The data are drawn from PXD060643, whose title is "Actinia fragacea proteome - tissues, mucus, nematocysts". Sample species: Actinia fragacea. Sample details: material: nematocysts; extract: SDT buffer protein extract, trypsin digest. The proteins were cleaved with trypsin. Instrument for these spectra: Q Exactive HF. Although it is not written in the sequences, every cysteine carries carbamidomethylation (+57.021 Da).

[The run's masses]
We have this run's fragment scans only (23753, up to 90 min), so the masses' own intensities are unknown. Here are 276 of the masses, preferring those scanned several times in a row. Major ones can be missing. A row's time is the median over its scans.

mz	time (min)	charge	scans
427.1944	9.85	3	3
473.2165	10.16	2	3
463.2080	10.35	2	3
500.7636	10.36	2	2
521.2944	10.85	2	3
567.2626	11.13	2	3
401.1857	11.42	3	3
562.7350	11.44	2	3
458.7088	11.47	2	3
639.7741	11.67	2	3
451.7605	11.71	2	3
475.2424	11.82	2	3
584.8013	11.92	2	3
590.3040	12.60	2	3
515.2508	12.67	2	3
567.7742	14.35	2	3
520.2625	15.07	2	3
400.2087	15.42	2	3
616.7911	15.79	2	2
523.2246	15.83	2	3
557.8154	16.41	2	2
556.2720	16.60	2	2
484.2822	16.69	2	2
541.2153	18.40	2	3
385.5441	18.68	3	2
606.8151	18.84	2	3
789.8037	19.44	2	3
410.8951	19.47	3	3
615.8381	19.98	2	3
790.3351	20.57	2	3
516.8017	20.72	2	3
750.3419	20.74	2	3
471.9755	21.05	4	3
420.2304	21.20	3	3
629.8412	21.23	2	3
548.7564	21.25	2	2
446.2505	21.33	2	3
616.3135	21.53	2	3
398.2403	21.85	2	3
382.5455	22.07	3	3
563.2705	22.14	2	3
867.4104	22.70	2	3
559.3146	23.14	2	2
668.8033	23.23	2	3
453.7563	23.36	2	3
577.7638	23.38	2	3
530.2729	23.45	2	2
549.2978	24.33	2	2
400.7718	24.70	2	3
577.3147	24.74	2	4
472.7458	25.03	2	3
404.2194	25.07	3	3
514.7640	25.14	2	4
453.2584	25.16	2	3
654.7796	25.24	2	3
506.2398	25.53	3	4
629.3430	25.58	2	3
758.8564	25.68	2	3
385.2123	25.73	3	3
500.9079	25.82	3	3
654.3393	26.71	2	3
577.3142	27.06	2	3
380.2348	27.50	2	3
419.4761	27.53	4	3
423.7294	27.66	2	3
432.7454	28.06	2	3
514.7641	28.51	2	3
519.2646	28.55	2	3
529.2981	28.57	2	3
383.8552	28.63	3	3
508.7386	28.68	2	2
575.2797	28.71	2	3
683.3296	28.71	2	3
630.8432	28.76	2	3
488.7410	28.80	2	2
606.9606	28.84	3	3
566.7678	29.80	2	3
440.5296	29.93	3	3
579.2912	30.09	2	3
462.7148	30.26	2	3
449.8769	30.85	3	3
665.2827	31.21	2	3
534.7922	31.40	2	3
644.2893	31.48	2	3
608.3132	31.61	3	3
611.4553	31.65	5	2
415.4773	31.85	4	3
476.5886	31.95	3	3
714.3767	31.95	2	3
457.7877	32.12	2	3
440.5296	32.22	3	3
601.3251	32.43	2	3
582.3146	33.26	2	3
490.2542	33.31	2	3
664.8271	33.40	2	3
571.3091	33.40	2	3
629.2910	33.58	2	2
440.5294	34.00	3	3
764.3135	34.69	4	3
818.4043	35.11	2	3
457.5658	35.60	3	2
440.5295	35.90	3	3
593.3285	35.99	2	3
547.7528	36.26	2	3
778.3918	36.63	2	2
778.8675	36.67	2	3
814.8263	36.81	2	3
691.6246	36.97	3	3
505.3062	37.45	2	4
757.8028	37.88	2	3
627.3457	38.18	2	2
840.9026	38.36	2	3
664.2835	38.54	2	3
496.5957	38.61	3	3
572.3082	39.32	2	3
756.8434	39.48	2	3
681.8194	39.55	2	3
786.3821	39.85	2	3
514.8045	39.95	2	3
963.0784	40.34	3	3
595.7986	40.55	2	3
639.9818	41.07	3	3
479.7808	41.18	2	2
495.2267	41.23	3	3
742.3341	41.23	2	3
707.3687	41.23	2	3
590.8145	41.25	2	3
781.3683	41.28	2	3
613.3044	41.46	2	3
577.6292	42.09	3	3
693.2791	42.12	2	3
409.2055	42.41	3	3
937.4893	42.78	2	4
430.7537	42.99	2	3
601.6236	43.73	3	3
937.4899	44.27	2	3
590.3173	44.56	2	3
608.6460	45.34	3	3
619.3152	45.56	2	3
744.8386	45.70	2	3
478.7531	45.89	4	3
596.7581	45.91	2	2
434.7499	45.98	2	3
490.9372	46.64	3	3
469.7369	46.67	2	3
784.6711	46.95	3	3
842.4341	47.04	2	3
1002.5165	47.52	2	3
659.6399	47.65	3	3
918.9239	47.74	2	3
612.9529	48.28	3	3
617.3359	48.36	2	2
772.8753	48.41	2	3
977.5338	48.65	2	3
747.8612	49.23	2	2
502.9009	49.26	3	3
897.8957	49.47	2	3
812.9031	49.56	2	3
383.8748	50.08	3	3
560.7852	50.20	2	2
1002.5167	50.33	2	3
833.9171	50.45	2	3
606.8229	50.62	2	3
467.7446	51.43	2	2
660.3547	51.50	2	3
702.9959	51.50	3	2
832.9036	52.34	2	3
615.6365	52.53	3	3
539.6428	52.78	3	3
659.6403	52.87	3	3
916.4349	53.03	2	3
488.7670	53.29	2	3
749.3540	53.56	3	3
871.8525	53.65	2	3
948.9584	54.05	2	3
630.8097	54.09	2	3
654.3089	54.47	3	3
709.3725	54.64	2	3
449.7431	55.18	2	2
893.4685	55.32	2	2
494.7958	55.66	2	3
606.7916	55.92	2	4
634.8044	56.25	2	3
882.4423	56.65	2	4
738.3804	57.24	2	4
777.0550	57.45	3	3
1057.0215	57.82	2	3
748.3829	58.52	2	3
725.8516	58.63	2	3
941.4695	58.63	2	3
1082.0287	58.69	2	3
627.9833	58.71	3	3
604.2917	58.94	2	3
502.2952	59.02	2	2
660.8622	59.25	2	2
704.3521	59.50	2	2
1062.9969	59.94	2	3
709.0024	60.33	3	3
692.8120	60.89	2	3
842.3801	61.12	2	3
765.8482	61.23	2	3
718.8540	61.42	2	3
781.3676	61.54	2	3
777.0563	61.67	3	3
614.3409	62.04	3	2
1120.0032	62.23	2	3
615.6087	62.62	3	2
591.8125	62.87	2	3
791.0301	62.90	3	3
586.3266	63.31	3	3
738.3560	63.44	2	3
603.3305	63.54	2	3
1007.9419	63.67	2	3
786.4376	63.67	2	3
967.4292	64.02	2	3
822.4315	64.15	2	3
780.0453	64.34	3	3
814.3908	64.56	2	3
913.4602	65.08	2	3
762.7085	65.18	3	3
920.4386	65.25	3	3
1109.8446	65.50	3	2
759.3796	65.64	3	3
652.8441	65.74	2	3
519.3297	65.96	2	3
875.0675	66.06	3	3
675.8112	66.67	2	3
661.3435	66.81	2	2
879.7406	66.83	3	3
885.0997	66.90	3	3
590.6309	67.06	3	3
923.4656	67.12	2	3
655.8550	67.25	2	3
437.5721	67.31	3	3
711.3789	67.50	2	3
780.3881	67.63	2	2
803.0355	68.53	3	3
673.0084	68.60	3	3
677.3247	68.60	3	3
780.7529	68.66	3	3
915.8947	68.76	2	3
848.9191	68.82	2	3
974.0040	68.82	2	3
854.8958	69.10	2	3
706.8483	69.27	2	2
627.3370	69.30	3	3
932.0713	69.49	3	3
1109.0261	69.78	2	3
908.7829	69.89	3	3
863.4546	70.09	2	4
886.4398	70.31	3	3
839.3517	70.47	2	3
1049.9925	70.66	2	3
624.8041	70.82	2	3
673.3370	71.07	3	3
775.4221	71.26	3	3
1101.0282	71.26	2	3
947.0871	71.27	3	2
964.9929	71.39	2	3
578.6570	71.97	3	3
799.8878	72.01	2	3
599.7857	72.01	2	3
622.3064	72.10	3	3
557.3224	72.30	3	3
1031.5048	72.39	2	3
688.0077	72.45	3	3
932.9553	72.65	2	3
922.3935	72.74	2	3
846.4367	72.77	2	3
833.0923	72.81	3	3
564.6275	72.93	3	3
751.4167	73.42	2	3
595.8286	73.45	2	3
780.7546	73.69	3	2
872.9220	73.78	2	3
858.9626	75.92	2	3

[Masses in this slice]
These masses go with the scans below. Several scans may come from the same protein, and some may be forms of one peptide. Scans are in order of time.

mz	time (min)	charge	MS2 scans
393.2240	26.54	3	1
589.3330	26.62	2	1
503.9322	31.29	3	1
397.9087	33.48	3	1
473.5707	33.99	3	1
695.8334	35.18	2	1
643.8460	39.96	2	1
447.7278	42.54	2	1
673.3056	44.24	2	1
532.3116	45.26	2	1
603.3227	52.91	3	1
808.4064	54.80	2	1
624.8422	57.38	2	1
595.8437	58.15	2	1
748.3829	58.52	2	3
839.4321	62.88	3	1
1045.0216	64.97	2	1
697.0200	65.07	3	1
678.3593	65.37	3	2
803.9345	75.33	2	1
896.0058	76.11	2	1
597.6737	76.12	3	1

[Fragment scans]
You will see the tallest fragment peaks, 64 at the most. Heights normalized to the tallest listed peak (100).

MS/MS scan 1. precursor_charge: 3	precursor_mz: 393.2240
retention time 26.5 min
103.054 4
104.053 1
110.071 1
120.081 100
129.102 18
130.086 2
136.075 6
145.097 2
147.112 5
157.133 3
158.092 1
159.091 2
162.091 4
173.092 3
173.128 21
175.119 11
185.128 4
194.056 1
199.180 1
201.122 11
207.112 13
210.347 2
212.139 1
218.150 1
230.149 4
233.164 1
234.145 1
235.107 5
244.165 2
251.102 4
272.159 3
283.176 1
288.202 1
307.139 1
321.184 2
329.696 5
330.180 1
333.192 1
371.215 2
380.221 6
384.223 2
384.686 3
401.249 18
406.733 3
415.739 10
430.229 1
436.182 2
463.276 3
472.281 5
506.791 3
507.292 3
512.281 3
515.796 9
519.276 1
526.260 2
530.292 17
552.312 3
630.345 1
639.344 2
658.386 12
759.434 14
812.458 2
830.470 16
Peptide matches:
  FSLATKEP[+15.9949]IR (confidence 0.90)
Source protein: Uncharacterized protein LOC116289639 (LOC116289639, A0A6P8HA47, Actinia tenebrosa)
Assignments: 120.081 -> imm(F), 145.097 -> internal AT-CO, 157.133 -> internal LA-CO, 158.092 -> y1-NH3, 173.092 -> internal AT, 173.128 -> internal SL-CO, 175.119 -> y1, 185.128 -> internal LA, 201.122 -> internal SL, 207.112 -> a2, 212.139 -> internal TK-H2O, 230.149 -> internal TK, 235.107 -> b2, 272.159 -> internal SLA, 288.202 -> y2, 321.184 -> y5-NH3++, 329.696 -> y5++, 330.180 -> b3-H2O, 371.215 -> y6-H2O++, 380.221 -> y6++, 384.223 -> y3-NH3, 401.249 -> y3, 406.733 -> y7-H2O++, 415.739 -> y7++, 430.229 -> internal ATKE, 463.276 -> y8-H2O++, 472.281 -> y8++, 506.791 -> y9-H2O++, 507.292 -> y9-H2O++ 13C, 512.281 -> y4-H2O, 515.796 -> y9++, 530.292 -> y4, 658.386 -> y5, 759.434 -> y6, 812.458 -> y7-H2O, 830.470 -> y7

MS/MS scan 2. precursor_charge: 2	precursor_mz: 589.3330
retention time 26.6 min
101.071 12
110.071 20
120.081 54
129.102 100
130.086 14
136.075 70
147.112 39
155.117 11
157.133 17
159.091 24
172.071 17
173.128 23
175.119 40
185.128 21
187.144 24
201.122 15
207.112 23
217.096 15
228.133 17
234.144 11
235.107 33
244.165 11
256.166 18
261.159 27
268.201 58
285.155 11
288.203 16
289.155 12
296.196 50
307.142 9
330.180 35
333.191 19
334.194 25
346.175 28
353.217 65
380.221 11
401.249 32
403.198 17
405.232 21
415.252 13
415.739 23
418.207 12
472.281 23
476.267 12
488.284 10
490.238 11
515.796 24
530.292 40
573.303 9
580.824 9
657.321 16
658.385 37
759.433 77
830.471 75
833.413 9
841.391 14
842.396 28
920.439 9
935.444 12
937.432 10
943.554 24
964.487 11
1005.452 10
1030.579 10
Same neutral mass as scan 1, at another charge and at about the same time. The peaks in common include that scan's y4, y5, y6, y6++, y7, y7++, y8++ and y9++.
Peptide matches:
  FSLATKEP[+15.9949]IR (confidence 0.90)
Source protein: Uncharacterized protein LOC116289639 (LOC116289639, A0A6P8HA47, Actinia tenebrosa)
Assignments: 120.081 -> imm(F), 175.119 -> y1, 207.112 -> a2, 217.096 -> b2-H2O, 235.107 -> b2, 288.203 -> y2, 330.180 -> b3-H2O, 380.221 -> y6++, 401.249 -> y3, 415.739 -> y7++, 472.281 -> y8++, 515.796 -> y9++, 530.292 -> y4, 658.385 -> y5, 759.433 -> y6, 830.471 -> y7, 943.554 -> y8, 1030.579 -> y9

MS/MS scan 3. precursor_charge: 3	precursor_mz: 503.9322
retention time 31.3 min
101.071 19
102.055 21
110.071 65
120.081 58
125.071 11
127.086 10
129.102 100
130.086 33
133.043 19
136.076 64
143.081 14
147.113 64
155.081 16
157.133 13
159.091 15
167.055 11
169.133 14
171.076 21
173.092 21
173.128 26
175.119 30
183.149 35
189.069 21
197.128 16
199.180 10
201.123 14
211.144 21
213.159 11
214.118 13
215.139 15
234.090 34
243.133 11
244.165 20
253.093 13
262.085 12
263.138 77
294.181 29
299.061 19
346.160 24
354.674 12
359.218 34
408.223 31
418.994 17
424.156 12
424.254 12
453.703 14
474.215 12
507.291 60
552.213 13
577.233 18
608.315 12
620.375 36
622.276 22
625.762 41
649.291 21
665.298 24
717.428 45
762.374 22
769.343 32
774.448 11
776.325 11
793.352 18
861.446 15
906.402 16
Peptide matches:
  IQHDGNAGPIVNFK (confidence 0.99)
Source protein: Uncharacterized protein LOC116289639 (LOC116289639, A0A6P8HA47, Actinia tenebrosa)
Assignments: 101.071 -> imm(Q), 110.071 -> imm(H), 120.081 -> imm(F), 129.102 -> y1-H2O, 130.086 -> y1-NH3, 147.113 -> y1, 294.181 -> y2, 359.218 -> y6++, 408.223 -> y3, 424.156 -> internal HDGN, 424.254 -> internal PIVN, 507.291 -> y4, 620.375 -> y5, 665.298 -> b6, 717.428 -> y6, 774.448 -> y7, 776.325 -> b8-NH3, 793.352 -> b8

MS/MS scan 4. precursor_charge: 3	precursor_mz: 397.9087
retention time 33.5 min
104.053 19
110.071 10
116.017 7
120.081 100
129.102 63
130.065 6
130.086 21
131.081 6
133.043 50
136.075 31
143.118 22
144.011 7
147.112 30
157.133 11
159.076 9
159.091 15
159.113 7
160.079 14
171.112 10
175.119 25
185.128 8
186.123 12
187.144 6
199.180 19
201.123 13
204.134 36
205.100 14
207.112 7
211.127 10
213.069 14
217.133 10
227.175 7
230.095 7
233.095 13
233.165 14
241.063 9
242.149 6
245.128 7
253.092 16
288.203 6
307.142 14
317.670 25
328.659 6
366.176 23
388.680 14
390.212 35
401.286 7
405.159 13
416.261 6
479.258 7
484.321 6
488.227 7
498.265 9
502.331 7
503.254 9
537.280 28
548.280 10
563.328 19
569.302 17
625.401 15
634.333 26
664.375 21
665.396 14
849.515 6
Peptide matches:
  TGIAALYINKK (confidence 0.90)
Source protein: Uncharacterized protein LOC116289639 (LOC116289639, A0A6P8HA47, Actinia tenebrosa)
Assignments: 129.102 -> y1-H2O, 130.086 -> y1-NH3, 131.081 -> a2, 136.075 -> imm(Y), 147.112 -> y1, 159.076 -> b2, 484.321 -> y4-H2O, 502.331 -> y4, 665.396 -> y5, 849.515 -> y7

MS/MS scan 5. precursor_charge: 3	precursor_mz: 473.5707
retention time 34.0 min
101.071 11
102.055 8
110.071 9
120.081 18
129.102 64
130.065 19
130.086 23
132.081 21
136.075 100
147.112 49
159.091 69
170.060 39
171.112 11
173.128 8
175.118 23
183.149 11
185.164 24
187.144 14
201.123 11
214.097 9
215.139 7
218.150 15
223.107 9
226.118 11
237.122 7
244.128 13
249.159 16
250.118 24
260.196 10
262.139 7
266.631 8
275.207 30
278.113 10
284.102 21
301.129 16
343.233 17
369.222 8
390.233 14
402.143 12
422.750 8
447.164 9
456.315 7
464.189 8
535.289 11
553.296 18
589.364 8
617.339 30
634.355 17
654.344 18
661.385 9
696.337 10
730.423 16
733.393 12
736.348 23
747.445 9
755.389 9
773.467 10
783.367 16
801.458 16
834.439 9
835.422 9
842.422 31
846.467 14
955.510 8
Peptide matches:
  WNYISTTYDKK (confidence 0.99)
Source protein: Uncharacterized protein LOC116289639 (LOC116289639, A0A6P8HA47, Actinia tenebrosa)
Assignments: 129.102 -> y1-H2O, 130.086 -> y1-NH3, 136.075 -> imm(Y), 147.112 -> y1, 159.091 -> imm(W), 275.207 -> y2, 284.102 -> b2-NH3, 301.129 -> b2, 390.233 -> y3, 447.164 -> b3-NH3, 464.189 -> b3, 535.289 -> y4-H2O, 553.296 -> y4, 654.344 -> y5, 755.389 -> y6, 842.422 -> y7, 955.510 -> y8

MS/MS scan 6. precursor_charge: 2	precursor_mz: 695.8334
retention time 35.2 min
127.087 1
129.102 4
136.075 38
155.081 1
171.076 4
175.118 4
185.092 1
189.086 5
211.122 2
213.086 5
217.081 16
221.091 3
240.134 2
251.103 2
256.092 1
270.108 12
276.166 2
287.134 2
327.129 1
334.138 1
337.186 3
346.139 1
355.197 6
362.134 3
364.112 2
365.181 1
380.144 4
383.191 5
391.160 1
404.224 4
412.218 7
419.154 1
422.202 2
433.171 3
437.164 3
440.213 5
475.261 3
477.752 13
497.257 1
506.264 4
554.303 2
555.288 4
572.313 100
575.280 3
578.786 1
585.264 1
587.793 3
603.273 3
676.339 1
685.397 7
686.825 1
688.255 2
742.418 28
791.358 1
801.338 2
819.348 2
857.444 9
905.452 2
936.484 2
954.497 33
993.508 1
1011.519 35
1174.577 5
Peptide matches:
  TDYGPDGLPAGATR (confidence 0.99)
Source protein: Uncharacterized protein LOC116289639 (LOC116289639, A0A6P8HA47, Actinia tenebrosa)
Assignments: 127.087 -> internal GP-CO, 136.075 -> imm(Y), 155.081 -> internal GP, 175.118 -> y1, 185.092 -> internal PD-CO, 189.086 -> a2, 213.086 -> internal PD, 217.081 -> b2, 221.091 -> internal YG, 270.108 -> internal GPD, 276.166 -> y2, 327.129 -> internal GPDG, 362.134 -> b3-H2O, 380.144 -> b3, 383.191 -> internal PDGL, 404.224 -> y4, 419.154 -> b4-H2O, 433.171 -> internal DYGP, 437.164 -> b4, 475.261 -> y5, 477.752 -> y10++, 497.257 -> y11-H2O++, 506.264 -> y11++, 554.303 -> y6-H2O, 555.288 -> y6-NH3, 572.313 -> y6, 578.786 -> y12-H2O++, 587.793 -> y12++, 685.397 -> y7, 686.825 -> p-H2O++, 688.255 -> b7-H2O, 742.418 -> y8, 791.358 -> a8, 801.338 -> b8-H2O, 819.348 -> b8, 857.444 -> y9, 936.484 -> y10-H2O, 954.497 -> y10, 993.508 -> y11-H2O, 1011.519 -> y11, 1174.577 -> y12

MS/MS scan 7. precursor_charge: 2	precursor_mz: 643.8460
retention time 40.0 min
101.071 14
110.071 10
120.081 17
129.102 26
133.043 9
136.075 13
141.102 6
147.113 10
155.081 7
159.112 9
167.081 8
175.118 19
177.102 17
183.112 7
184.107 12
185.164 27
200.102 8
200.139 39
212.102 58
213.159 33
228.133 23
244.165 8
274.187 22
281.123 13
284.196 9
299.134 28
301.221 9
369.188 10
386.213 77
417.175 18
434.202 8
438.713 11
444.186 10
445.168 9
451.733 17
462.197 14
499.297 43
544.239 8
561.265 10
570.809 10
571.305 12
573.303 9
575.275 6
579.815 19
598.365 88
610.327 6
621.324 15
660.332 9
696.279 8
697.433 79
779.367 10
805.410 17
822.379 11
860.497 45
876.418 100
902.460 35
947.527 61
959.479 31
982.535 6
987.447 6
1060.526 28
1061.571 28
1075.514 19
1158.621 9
Peptide matches:
  GAPNSYVVIPNR (confidence 0.99)
Source protein: Uncharacterized protein LOC116289639 (LOC116289639, A0A6P8HA47, Actinia tenebrosa)
Assignments: 101.071 -> a2, 136.075 -> imm(Y), 175.118 -> y1, 281.123 -> internal PNS-H2O, 299.134 -> internal PNS, 369.188 -> y3-NH3, 386.213 -> y3, 462.197 -> internal PNSY, 499.297 -> y4, 561.265 -> internal PNSYV, 570.809 -> y10-H2O++, 571.305 -> y10-NH3++, 579.815 -> y10++, 598.365 -> y5, 660.332 -> internal PNSYVV, 697.433 -> y6, 860.497 -> y7, 947.527 -> y8, 1061.571 -> y9, 1158.621 -> y10

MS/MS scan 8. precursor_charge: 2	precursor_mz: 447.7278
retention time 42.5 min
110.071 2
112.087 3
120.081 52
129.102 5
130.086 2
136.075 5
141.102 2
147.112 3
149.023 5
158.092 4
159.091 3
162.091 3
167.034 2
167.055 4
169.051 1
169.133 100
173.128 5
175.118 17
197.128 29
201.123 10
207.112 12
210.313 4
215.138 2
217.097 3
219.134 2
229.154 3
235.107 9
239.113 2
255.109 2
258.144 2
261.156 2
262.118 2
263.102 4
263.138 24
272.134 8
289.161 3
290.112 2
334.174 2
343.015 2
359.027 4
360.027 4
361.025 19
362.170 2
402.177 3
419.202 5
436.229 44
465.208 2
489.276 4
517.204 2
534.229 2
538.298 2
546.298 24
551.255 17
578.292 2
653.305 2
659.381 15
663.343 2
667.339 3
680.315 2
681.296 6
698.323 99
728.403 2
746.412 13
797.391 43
Peptide matches:
  PVFDFNR (confidence 0.99)
Source protein: Uncharacterized protein LOC116289639 (LOC116289639, A0A6P8HA47, Actinia tenebrosa)
Assignments: 112.087 -> imm(R-NH3), 120.081 -> imm(F), 158.092 -> y1-NH3, 169.133 -> a2, 175.118 -> y1, 197.128 -> b2, 235.107 -> internal FD-CO, 262.118 -> internal FN, 263.102 -> internal FD, 272.134 -> y2-NH3, 289.161 -> y2, 362.170 -> internal VFD, 419.202 -> y3-NH3, 436.229 -> y3, 534.229 -> y4-NH3, 551.255 -> y4, 680.315 -> y5-H2O, 681.296 -> y5-NH3, 698.323 -> y5, 797.391 -> y6

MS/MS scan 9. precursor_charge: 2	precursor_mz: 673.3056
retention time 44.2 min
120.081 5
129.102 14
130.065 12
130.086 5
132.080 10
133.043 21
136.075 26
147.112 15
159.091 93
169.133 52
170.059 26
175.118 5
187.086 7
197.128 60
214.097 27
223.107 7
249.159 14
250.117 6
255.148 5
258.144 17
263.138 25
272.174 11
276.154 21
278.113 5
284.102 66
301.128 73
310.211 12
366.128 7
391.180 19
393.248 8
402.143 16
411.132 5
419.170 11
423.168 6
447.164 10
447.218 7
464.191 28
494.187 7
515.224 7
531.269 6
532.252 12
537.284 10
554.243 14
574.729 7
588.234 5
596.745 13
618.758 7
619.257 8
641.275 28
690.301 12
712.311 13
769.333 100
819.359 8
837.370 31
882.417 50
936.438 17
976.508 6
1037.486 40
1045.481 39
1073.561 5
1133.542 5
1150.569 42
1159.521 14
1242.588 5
Peptide matches:
  WNYIGASYDEK (confidence 0.99)
Source protein: Uncharacterized protein LOC116289639 (LOC116289639, A0A6P8HA47, Actinia tenebrosa)
Assignments: 129.102 -> y1-H2O, 130.086 -> y1-NH3, 136.075 -> imm(Y), 147.112 -> y1, 159.091 -> imm(W), 250.117 -> internal NY-CO, 258.144 -> y2-H2O, 276.154 -> y2, 278.113 -> internal NY, 284.102 -> b2-NH3, 301.128 -> b2, 366.128 -> internal SYD, 391.180 -> y3, 447.164 -> b3-NH3, 464.191 -> b3, 554.243 -> y4, 641.275 -> y5, 712.311 -> y6, 769.333 -> y7, 882.417 -> y8, 1045.481 -> y9, 1159.521 -> y10

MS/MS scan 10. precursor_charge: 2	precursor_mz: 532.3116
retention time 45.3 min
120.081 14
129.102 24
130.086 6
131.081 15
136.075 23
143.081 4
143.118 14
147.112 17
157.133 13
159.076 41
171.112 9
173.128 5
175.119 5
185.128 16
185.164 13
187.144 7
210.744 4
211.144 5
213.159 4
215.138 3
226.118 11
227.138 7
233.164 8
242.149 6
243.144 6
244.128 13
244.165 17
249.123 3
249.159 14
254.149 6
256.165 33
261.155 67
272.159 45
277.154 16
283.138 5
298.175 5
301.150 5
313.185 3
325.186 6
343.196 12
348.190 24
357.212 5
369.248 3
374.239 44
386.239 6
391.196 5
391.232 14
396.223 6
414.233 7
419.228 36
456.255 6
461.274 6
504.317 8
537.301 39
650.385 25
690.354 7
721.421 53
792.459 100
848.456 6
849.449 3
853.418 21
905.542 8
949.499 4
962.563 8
Relative to scan 4, the neutral mass is about 128.10 Da lighter. Recurring here: that scan's b2 and y1. Shifted by that mass: that scan's y4 to 374.239 (y3 here), y5 to 537.301 (y4 here), y7 to 721.421 (y6 here).
Peptide matches:
  TGIAALYINK (confidence 0.99)
Source protein: Uncharacterized protein LOC116289639 (LOC116289639, A0A6P8HA47, Actinia tenebrosa)
Assignments: 129.102 -> y1-H2O, 130.086 -> y1-NH3, 131.081 -> a2, 136.075 -> imm(Y), 143.081 -> internal AA, 143.118 -> internal GI-CO, 147.112 -> y1, 157.133 -> internal IA-CO, 159.076 -> b2, 171.112 -> internal GI, 185.128 -> internal IA, 242.149 -> internal GIA, 243.144 -> y2-H2O, 244.128 -> y2-NH3, 244.165 -> a3, 249.159 -> internal LY-CO, 254.149 -> b3-H2O, 256.165 -> internal IAA, 261.155 -> y2, 272.159 -> b3, 277.154 -> internal LY, 313.185 -> internal GIAA, 325.186 -> b4-H2O, 343.196 -> b4, 348.190 -> internal ALY, 357.212 -> y3-NH3, 369.248 -> internal IAAL, 374.239 -> y3, 386.239 -> a5, 391.196 -> internal YIN, 396.223 -> b5-H2O, 414.233 -> b5, 419.228 -> internal AALY, 461.274 -> internal ALYI, 537.301 -> y4, 650.385 -> y5, 721.421 -> y6, 792.459 -> y7, 905.542 -> y8, 962.563 -> y9

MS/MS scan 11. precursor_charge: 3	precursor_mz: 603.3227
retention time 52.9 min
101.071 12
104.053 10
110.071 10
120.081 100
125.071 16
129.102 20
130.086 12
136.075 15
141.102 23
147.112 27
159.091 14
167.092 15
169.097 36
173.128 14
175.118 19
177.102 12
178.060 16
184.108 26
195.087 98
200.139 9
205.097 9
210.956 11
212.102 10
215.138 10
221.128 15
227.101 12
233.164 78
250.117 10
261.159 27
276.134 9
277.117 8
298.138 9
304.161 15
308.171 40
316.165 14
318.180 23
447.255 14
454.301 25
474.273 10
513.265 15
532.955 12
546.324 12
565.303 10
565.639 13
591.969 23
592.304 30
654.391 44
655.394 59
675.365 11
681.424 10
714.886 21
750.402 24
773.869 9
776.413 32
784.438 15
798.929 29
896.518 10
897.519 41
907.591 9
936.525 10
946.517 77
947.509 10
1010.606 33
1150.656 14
Peptide matches:
  NPPAFMTLVRPAPGPDK (confidence 0.90)
Source protein: Uncharacterized protein LOC116289639 (LOC116289639, A0A6P8HA47, Actinia tenebrosa)
Assignments: 104.053 -> imm(M), 120.081 -> imm(F), 129.102 -> y1-H2O, 130.086 -> y1-NH3, 147.112 -> y1, 184.108 -> a2, 212.102 -> b2, 316.165 -> internal PAF, 513.265 -> y5, 532.955 -> y15+++, 565.303 -> y16+++, 565.639 -> y16+++ 13C, 714.886 -> y13++, 750.402 -> y14++, 798.929 -> y15++, 936.525 -> y9, 1150.656 -> y11

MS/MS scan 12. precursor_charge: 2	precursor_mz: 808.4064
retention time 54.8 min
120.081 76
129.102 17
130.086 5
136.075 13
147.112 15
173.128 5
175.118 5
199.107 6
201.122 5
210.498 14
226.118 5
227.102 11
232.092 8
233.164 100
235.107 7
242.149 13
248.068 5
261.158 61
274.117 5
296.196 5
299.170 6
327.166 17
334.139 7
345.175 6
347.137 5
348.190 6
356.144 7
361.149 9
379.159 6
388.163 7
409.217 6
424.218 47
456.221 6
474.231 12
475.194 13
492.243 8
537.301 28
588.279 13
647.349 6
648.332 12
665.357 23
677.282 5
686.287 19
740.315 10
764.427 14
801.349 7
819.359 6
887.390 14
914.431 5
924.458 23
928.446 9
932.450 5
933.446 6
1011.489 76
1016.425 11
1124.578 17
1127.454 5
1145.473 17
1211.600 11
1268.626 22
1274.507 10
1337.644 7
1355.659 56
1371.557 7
Peptide matches:
  LFSGSISCVQIYNK (confidence 0.90)
Source protein: Uncharacterized protein LOC116289639 (LOC116289639, A0A6P8HA47, Actinia tenebrosa)
Assignments: 120.081 -> imm(F), 129.102 -> y1-H2O, 130.086 -> y1-NH3, 136.075 -> imm(Y), 147.112 -> y1, 173.128 -> internal SI-CO, 201.122 -> internal SI, 232.092 -> internal SGS, 233.164 -> a2, 235.107 -> internal FS, 242.149 -> internal QI, 248.068 -> internal SC, 261.158 -> b2, 345.175 -> internal SGSI, 347.137 -> internal SCV, 348.190 -> b3, 361.149 -> internal ISC, 379.159 -> internal FSGS, 388.163 -> internal CVQ, 424.218 -> y3, 474.231 -> b5-H2O, 475.194 -> internal SCVQ, 492.243 -> b5, 537.301 -> y4, 648.332 -> y5-NH3, 665.357 -> y5, 764.427 -> y6, 924.458 -> y7, 933.446 -> b9-H2O, 1011.489 -> y8, 1124.578 -> y9, 1211.600 -> y10, 1268.626 -> y11, 1337.644 -> b12-H2O, 1355.659 -> b12

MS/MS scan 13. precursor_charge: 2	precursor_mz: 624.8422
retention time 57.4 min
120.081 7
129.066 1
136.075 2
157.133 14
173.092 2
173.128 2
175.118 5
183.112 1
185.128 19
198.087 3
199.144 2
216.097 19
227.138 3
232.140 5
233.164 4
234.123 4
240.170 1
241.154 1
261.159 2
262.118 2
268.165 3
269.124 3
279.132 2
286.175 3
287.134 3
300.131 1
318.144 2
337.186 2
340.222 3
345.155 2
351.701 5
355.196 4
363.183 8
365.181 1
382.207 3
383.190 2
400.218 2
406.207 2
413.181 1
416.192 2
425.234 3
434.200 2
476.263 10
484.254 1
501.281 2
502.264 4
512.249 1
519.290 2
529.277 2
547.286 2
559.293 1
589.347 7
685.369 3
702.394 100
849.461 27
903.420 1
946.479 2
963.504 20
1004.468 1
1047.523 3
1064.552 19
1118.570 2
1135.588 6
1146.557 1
Peptide matches:
  LATNYPIIMGR (confidence 0.99)
Source protein: Uncharacterized protein LOC116289639 (LOC116289639, A0A6P8HA47, Actinia tenebrosa)
Assignments: 136.075 -> imm(Y), 157.133 -> a2, 173.092 -> internal AT, 175.118 -> y1, 185.128 -> b2, 198.087 -> internal TN-H2O, 216.097 -> internal TN, 232.140 -> y2, 268.165 -> b3-H2O, 269.124 -> internal ATN-H2O, 286.175 -> b3, 287.134 -> internal ATN, 363.183 -> y3, 382.207 -> b4-H2O, 383.190 -> b4-NH3, 400.218 -> b4, 425.234 -> y7++, 476.263 -> y4, 559.293 -> y10-H2O++, 589.347 -> y5, 849.461 -> y7, 946.479 -> y8-NH3, 963.504 -> y8, 1047.523 -> y9-NH3, 1064.552 -> y9, 1118.570 -> y10-NH3, 1135.588 -> y10

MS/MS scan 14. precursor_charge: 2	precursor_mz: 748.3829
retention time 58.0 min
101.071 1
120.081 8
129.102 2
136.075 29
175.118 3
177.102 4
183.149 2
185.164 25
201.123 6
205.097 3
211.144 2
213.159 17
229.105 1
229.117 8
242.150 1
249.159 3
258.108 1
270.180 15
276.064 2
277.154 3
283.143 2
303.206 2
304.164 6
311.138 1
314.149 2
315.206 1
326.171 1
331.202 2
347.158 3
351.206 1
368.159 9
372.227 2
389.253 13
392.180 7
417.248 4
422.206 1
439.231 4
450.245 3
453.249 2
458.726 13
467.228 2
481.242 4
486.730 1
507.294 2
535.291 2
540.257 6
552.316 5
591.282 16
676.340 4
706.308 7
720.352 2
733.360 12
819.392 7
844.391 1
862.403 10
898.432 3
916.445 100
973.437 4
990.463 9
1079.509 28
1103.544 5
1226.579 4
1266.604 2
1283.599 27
Peptide matches:
  LVGFYPLDSNTGGR (confidence 0.99)
Source protein: Uncharacterized protein LOC116289639 (LOC116289639, A0A6P8HA47, Actinia tenebrosa)
Assignments: 120.081 -> imm(F), 136.075 -> imm(Y), 175.118 -> y1, 177.102 -> internal GF-CO, 183.149 -> internal PL-CO, 185.164 -> a2, 201.123 -> internal LD-CO, 205.097 -> internal GF, 211.144 -> internal PL, 213.159 -> b2, 229.117 -> internal LD, 270.180 -> b3, 283.143 -> internal FY-CO, 304.164 -> internal VGF, 311.138 -> internal FY, 326.171 -> internal PLD, 368.159 -> internal GFY, 389.253 -> a4, 417.248 -> b4, 458.726 -> y9++, 467.228 -> internal VGFY, 540.257 -> y10++, 591.282 -> y6, 706.308 -> y7, 819.392 -> y8, 898.432 -> y9-H2O, 916.445 -> y9, 1079.509 -> y10, 1226.579 -> y11, 1283.599 -> y12

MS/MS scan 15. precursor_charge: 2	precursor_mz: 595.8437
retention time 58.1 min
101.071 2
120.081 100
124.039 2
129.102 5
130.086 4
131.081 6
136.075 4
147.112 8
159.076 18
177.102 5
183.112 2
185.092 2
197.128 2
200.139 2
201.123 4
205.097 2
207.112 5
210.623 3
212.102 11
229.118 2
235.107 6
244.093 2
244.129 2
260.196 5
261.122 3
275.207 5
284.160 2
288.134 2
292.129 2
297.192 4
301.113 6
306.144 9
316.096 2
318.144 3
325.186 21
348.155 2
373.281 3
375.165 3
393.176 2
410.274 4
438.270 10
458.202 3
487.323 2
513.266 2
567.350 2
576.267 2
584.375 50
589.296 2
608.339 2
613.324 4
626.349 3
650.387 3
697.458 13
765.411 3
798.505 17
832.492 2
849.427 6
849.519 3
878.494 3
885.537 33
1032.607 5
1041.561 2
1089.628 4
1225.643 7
Peptide matches:
  TGFSTLPNIIK (confidence 0.99)
Source protein: Uncharacterized protein LOC116289639 (LOC116289639, A0A6P8HA47, Actinia tenebrosa)
Assignments: 120.081 -> imm(F), 129.102 -> y1-H2O, 130.086 -> y1-NH3, 131.081 -> a2, 147.112 -> y1, 159.076 -> b2, 177.102 -> internal GF-CO, 205.097 -> internal GF, 207.112 -> internal FS-CO, 212.102 -> internal PN, 235.107 -> internal FS, 260.196 -> y2, 288.134 -> b3-H2O, 292.129 -> internal GFS, 306.144 -> b3, 325.186 -> internal LPN, 373.281 -> y3, 375.165 -> b4-H2O, 393.176 -> b4, 438.270 -> internal LPNI, 487.323 -> y4, 567.350 -> y5-NH3, 584.375 -> y5, 589.296 -> b6-H2O, 697.458 -> y6, 798.505 -> y7, 885.537 -> y8, 1032.607 -> y9, 1089.628 -> y10
Apparently also in the isolation window: IDQGM[+15.9949]PSYLDFLDKK/3 at m/z 595.96, with 229.118 -> b2, 275.207 -> y2, 650.387 -> y5, 765.411 -> y6, 878.494 -> y7, 1041.561 -> y8, 1225.643 -> y10

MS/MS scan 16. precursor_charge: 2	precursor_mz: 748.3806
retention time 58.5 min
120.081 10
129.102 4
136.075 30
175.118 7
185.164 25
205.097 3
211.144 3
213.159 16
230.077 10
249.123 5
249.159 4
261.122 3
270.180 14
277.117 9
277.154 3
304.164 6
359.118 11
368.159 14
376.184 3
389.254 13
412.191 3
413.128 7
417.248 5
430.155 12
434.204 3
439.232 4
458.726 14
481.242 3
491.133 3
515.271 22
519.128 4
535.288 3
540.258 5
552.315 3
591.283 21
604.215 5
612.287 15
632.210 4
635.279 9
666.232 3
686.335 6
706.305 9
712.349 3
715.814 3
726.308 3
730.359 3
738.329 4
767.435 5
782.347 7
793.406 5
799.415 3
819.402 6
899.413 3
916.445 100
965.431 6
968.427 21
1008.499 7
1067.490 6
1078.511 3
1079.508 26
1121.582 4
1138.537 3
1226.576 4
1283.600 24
Same precursor as scan 14. Recurring here: scan 14's y6, y7, y9, y9++, y10, y10++, y11 and y12.
Peptide matches:
  LVGFYPLDSNTGGR (confidence 0.99)
Source protein: Uncharacterized protein LOC116289639 (LOC116289639, A0A6P8HA47, Actinia tenebrosa)
Assignments: 120.081 -> imm(F), 136.075 -> imm(Y), 175.118 -> y1, 185.164 -> a2, 205.097 -> internal GF, 211.144 -> internal PL, 213.159 -> b2, 261.122 -> internal YP, 270.180 -> b3, 304.164 -> internal VGF, 368.159 -> internal GFY, 389.254 -> a4, 417.248 -> b4, 458.726 -> y9++, 540.258 -> y10++, 591.283 -> y6, 706.305 -> y7, 899.413 -> y9-NH3, 916.445 -> y9, 1079.508 -> y10, 1226.576 -> y11, 1283.600 -> y12

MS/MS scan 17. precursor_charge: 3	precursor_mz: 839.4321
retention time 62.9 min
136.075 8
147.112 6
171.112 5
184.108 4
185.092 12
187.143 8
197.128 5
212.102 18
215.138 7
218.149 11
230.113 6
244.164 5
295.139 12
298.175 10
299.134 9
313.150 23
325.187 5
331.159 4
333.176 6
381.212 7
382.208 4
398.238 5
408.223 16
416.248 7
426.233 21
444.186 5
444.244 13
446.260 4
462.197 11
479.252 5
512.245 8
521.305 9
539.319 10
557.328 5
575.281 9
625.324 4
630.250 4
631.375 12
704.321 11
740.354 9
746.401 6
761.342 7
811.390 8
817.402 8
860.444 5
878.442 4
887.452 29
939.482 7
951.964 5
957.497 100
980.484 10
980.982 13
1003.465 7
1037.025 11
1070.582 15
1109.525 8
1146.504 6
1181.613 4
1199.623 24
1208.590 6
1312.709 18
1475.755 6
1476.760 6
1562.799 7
Peptide matches:
  GATTLLGEPNSYIEIPNDGKLDAK (confidence 0.99)
Source protein: Uncharacterized protein LOC116289639 (LOC116289639, A0A6P8HA47, Actinia tenebrosa)
Assignments: 136.075 -> imm(Y), 147.112 -> y1, 171.112 -> internal LG, 187.143 -> internal TL-CO, 197.128 -> internal TL-H2O, 212.102 -> b3-H2O, 215.138 -> internal TL, 218.149 -> y2, 230.113 -> b3, 299.134 -> internal PNS, 313.150 -> b4-H2O, 325.187 -> internal IPN, 331.159 -> b4, 333.176 -> y3, 416.248 -> a5, 426.233 -> b5-H2O, 444.244 -> b5, 446.260 -> y4, 462.197 -> internal PNSY, 479.252 -> y9++, 512.245 -> internal PNDGK, 539.319 -> b6-H2O, 557.328 -> b6, 575.281 -> internal PNSYI, 625.324 -> internal PNDGKL, 631.375 -> y6, 704.321 -> internal PNSYIE, 746.401 -> y7, 860.444 -> y8, 878.442 -> y16-H2O++, 887.452 -> y16++, 939.482 -> y9-H2O, 951.964 -> y17++, 957.497 -> y9, 980.484 -> y18++, 980.982 -> y18++ 13C, 1037.025 -> y19++, 1070.582 -> y10, 1181.613 -> y11-H2O, 1199.623 -> y11, 1312.709 -> y12, 1562.799 -> y14

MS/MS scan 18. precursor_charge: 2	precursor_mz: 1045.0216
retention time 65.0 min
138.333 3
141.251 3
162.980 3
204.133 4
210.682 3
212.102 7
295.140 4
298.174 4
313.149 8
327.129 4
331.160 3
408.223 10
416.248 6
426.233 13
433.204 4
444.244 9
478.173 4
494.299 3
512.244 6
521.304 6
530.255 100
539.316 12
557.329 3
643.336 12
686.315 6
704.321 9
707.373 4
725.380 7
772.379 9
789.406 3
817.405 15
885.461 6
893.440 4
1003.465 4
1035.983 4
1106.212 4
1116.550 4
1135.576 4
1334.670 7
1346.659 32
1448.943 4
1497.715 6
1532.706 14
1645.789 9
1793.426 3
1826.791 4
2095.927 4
Against scan 17, this peptide measures about 427.25 Da lighter. Shared peaks include scan 17's b4, b5 and b6. Shifted by that mass: that scan's y6 to 204.133 (y2 here), y8 to 433.204 (y4 here), y9 to 530.255 (y5 here), y10 to 643.336 (y6 here), y11 to 772.379 (y7 here).
Peptide matches:
  GATTLLGEPNSYIEIPNDGK (confidence 0.99)
Source protein: Uncharacterized protein LOC116289639 (LOC116289639, A0A6P8HA47, Actinia tenebrosa)
Assignments: 204.133 -> y2, 212.102 -> b3-H2O, 313.149 -> b4-H2O, 327.129 -> internal PND, 331.160 -> b4, 416.248 -> a5, 426.233 -> b5-H2O, 433.204 -> y4, 444.244 -> b5, 512.244 -> y5-H2O, 530.255 -> y5, 539.316 -> b6-H2O, 557.329 -> b6, 643.336 -> y6, 704.321 -> internal PNSYIE, 725.380 -> b8-H2O, 772.379 -> y7, 885.461 -> y8, 1135.576 -> y10, 1346.659 -> y12, 1532.706 -> y14, 1645.789 -> y15

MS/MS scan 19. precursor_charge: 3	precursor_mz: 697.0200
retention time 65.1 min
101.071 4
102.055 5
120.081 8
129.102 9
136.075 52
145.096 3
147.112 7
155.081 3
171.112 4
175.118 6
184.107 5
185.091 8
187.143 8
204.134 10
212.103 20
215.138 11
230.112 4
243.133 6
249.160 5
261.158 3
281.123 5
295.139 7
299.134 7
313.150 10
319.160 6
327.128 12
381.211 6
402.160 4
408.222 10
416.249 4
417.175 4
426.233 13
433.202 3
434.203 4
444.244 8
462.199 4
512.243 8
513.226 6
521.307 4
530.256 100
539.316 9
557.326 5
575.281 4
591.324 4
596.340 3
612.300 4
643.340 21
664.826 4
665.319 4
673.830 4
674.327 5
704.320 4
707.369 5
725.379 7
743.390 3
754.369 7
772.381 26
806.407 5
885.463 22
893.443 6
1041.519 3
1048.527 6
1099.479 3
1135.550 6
The same neutral mass as scan 18, in a different charge state and at about the same time. Shared peaks include scan 18's b5, b6, y2, y4, y5, y6, y7 and y8.
Peptide matches:
  GATTLLGEPNSYIEIPNDGK (confidence 0.99)
Source protein: Uncharacterized protein LOC116289639 (LOC116289639, A0A6P8HA47, Actinia tenebrosa)
Assignments: 101.071 -> a2, 102.055 -> imm(E), 129.102 -> y1-H2O, 136.075 -> imm(Y), 147.112 -> y1, 171.112 -> internal LG, 187.143 -> internal TL-CO, 204.134 -> y2, 212.103 -> b3-H2O, 215.138 -> internal TL, 230.112 -> b3, 243.133 -> internal IE, 281.123 -> internal PNS-H2O, 299.134 -> internal PNS, 313.150 -> b4-H2O, 319.160 -> y3, 327.128 -> internal PND, 416.249 -> a5, 426.233 -> b5-H2O, 433.202 -> y4, 444.244 -> b5, 462.199 -> internal PNSY, 512.243 -> y5-H2O, 513.226 -> y5-NH3, 530.256 -> y5, 539.316 -> b6-H2O, 557.326 -> b6, 575.281 -> internal PNSYI, 596.340 -> b7-H2O, 643.340 -> y6, 664.826 -> y12-H2O++, 665.319 -> y12-NH3++, 673.830 -> y12++, 674.327 -> y12++ 13C, 704.320 -> internal PNSYIE, 725.379 -> b8-H2O, 743.390 -> b8, 754.369 -> y7-H2O, 772.381 -> y7, 885.463 -> y8, 1041.519 -> b11, 1048.527 -> y9, 1135.550 -> y10

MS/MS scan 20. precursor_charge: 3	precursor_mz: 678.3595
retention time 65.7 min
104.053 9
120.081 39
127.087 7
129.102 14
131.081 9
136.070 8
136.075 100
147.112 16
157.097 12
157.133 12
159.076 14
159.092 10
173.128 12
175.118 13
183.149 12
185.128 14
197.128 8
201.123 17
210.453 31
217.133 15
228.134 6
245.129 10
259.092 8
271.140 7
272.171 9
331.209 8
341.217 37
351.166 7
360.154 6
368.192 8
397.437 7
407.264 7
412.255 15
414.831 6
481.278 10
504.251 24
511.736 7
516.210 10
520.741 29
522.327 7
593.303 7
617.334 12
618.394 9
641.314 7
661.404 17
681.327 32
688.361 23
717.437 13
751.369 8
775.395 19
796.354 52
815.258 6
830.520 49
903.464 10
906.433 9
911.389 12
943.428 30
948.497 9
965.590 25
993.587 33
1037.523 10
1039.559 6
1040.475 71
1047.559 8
Peptide matches:
  GPPRPVILYPFDGSFTNR (confidence 0.90)
Source protein: Uncharacterized protein LOC116289639 (LOC116289639, A0A6P8HA47, Actinia tenebrosa)
Assignments: 120.081 -> imm(F), 127.087 -> a2, 136.075 -> imm(Y), 175.118 -> y1, 197.128 -> internal PV, 217.133 -> internal PF-CO, 245.129 -> internal PF, 360.154 -> internal PFD, 511.736 -> y9-H2O++, 520.741 -> y9++, 681.327 -> y6, 717.437 -> b7, 796.354 -> y7, 830.520 -> b8, 943.428 -> y8, 965.590 -> a9, 993.587 -> b9, 1040.475 -> y9

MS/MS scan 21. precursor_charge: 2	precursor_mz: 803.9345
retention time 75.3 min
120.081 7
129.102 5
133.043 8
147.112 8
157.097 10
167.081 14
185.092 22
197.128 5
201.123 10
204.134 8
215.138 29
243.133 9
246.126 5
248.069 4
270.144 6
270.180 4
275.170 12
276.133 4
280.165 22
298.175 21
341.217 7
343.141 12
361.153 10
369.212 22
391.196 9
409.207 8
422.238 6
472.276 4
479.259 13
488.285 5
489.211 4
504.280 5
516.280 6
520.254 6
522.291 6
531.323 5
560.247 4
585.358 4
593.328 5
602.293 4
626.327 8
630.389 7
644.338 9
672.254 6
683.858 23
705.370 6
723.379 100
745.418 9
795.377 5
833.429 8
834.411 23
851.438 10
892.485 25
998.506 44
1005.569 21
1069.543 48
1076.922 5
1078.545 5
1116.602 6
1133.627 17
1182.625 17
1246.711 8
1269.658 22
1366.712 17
Peptide matches:
  ISCLQIFDVALTAR (confidence 0.99)
Source protein: Uncharacterized protein LOC116289639 (LOC116289639, A0A6P8HA47, Actinia tenebrosa)
Assignments: 120.081 -> imm(F), 133.043 -> imm(C(cam)), 201.123 -> b2, 343.141 -> b3-H2O, 361.153 -> b3, 531.323 -> y5, 602.293 -> b5, 630.389 -> y6, 745.418 -> y7, 892.485 -> y8, 1005.569 -> y9, 1116.602 -> y10-NH3, 1133.627 -> y10, 1246.711 -> y11

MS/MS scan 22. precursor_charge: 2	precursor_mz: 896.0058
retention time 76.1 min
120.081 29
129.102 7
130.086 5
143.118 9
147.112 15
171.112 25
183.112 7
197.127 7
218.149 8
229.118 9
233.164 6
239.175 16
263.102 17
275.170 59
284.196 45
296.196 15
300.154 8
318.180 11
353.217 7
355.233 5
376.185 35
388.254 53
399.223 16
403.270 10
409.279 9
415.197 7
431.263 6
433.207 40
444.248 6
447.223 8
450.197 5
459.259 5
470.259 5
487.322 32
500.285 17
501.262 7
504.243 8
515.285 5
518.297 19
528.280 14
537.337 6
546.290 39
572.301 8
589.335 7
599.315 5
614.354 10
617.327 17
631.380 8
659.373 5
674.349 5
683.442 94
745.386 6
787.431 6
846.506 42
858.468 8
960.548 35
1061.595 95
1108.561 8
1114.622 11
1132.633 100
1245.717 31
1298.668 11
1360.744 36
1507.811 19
Peptide matches:
  IGIFDLATNYPVVIGAK (confidence 0.99)
Source protein: Uncharacterized protein LOC116289639 (LOC116289639, A0A6P8HA47, Actinia tenebrosa)
Assignments: 120.081 -> imm(F), 129.102 -> y1-H2O, 130.086 -> y1-NH3, 143.118 -> a2, 147.112 -> y1, 171.112 -> b2, 197.127 -> internal PV, 218.149 -> y2, 229.118 -> internal DL, 263.102 -> internal FD, 275.170 -> y3, 284.196 -> b3, 296.196 -> internal PVV, 300.154 -> internal DLA, 318.180 -> internal GIF, 376.185 -> internal IFD, 388.254 -> y4, 403.270 -> a4, 409.279 -> internal PVVI, 431.263 -> b4, 433.207 -> internal GIFD, 447.223 -> internal FDLA, 450.197 -> internal ATNY, 459.259 -> internal YPVV, 487.322 -> y5, 518.297 -> a5, 528.280 -> b5-H2O, 537.337 -> internal PVVIGA, 546.290 -> b5, 614.354 -> y12-H2O++, 631.380 -> a6, 659.373 -> b6, 683.442 -> y7, 846.506 -> y8, 960.548 -> y9, 1061.595 -> y10, 1108.561 -> b10, 1114.622 -> y11-H2O, 1132.633 -> y11, 1245.717 -> y12, 1360.744 -> y13, 1507.811 -> y14

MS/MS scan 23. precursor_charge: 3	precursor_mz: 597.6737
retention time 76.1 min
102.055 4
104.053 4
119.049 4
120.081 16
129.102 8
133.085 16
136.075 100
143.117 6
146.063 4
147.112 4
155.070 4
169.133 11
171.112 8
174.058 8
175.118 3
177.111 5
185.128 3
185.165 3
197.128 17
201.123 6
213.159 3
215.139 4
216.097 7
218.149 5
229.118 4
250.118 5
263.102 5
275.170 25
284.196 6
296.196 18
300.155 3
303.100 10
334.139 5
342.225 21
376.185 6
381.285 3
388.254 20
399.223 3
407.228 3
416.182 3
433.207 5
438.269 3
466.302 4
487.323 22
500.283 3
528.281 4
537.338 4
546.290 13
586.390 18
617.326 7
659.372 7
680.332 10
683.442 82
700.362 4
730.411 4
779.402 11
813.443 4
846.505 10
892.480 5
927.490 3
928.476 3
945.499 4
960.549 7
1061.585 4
The same neutral mass as scan 22, in a different charge state and at about the same time. The peaks in common include scan 22's y1, y2, y3, y4, y5, y7, y8 and y9.
Peptide matches:
  IGIFDLATNYPVVIGAK (confidence 0.99)
Source protein: Uncharacterized protein LOC116289639 (LOC116289639, A0A6P8HA47, Actinia tenebrosa)
Assignments: 120.081 -> imm(F), 129.102 -> y1-H2O, 136.075 -> imm(Y), 143.117 -> a2, 147.112 -> y1, 169.133 -> internal PV-CO, 171.112 -> b2, 185.128 -> internal LA, 185.165 -> internal VI-CO, 197.128 -> internal PV, 201.123 -> y2-NH3, 213.159 -> internal VI, 216.097 -> internal TN, 218.149 -> y2, 229.118 -> internal DL, 263.102 -> internal FD, 275.170 -> y3, 284.196 -> b3, 296.196 -> internal PVV, 300.155 -> internal DLA, 342.225 -> y7++, 376.185 -> internal IFD, 388.254 -> y4, 433.207 -> internal GIFD, 466.302 -> internal PVVIG, 487.323 -> y5, 528.281 -> b5-H2O, 537.338 -> internal PVVIGA, 546.290 -> b5, 586.390 -> y6, 659.372 -> b6, 683.442 -> y7, 730.411 -> b7, 813.443 -> b8-H2O, 846.505 -> y8, 927.490 -> b9-H2O, 928.476 -> b9-NH3, 945.499 -> b9, 960.549 -> y9

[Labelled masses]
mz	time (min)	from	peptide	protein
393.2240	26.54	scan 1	FSLATKEP[+15.9949]IR	Uncharacterized protein LOC116289639 (A0A6P8HA47)
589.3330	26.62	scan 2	FSLATKEP[+15.9949]IR	Uncharacterized protein LOC116289639 (A0A6P8HA47)
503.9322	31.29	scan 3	IQHDGNAGPIVNFK	Uncharacterized protein LOC116289639 (A0A6P8HA47)
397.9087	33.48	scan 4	TGIAALYINKK	Uncharacterized protein LOC116289639 (A0A6P8HA47)
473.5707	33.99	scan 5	WNYISTTYDKK	Uncharacterized protein LOC116289639 (A0A6P8HA47)
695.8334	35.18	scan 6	TDYGPDGLPAGATR	Uncharacterized protein LOC116289639 (A0A6P8HA47)
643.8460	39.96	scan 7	GAPNSYVVIPNR	Uncharacterized protein LOC116289639 (A0A6P8HA47)
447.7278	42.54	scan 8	PVFDFNR	Uncharacterized protein LOC116289639 (A0A6P8HA47)
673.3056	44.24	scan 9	WNYIGASYDEK	Uncharacterized protein LOC116289639 (A0A6P8HA47)
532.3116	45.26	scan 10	TGIAALYINK	Uncharacterized protein LOC116289639 (A0A6P8HA47)
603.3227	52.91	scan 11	NPPAFMTLVRPAPGPDK	Uncharacterized protein LOC116289639 (A0A6P8HA47)
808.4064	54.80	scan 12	LFSGSISCVQIYNK	Uncharacterized protein LOC116289639 (A0A6P8HA47)
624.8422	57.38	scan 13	LATNYPIIMGR	Uncharacterized protein LOC116289639 (A0A6P8HA47)
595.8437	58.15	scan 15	TGFSTLPNIIK	Uncharacterized protein LOC116289639 (A0A6P8HA47)
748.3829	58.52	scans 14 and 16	LVGFYPLDSNTGGR	Uncharacterized protein LOC116289639 (A0A6P8HA47)
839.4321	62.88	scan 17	GATTLLGEPNSYIEIPNDGKLDAK	Uncharacterized protein LOC116289639 (A0A6P8HA47)
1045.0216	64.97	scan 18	GATTLLGEPNSYIEIPNDGK	Uncharacterized protein LOC116289639 (A0A6P8HA47)
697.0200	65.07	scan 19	GATTLLGEPNSYIEIPNDGK	Uncharacterized protein LOC116289639 (A0A6P8HA47)
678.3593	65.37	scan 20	GPPRPVILYPFDGSFTNR	Uncharacterized protein LOC116289639 (A0A6P8HA47)
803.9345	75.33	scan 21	ISCLQIFDVALTAR	Uncharacterized protein LOC116289639 (A0A6P8HA47)
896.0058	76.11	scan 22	IGIFDLATNYPVVIGAK	Uncharacterized protein LOC116289639 (A0A6P8HA47)
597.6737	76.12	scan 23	IGIFDLATNYPVVIGAK	Uncharacterized protein LOC116289639 (A0A6P8HA47)

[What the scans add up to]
- Scans 1, 2, 3, 4, 5, 6, 7, 8, 9, 10, 11, 12, 13, 14, 15, 16, 17, 18, 19, 20, 21, 22 and 23: 19 peptides of Uncharacterized protein LOC116289639 (LOC116289639, A0A6P8HA47, Actinia tenebrosa). These scans cover residues 2791-2797, 2897-2907, 2973-2986, 2989-3000, 3068-3078, 3101-3111, 3118-3131, 3164-3177, 3204-3227, 3236-3249, 3323-3332, 3393-3410, 3416-3432, 3521-3542, 3549-3565 and 3576-3589 of its 6100 residues.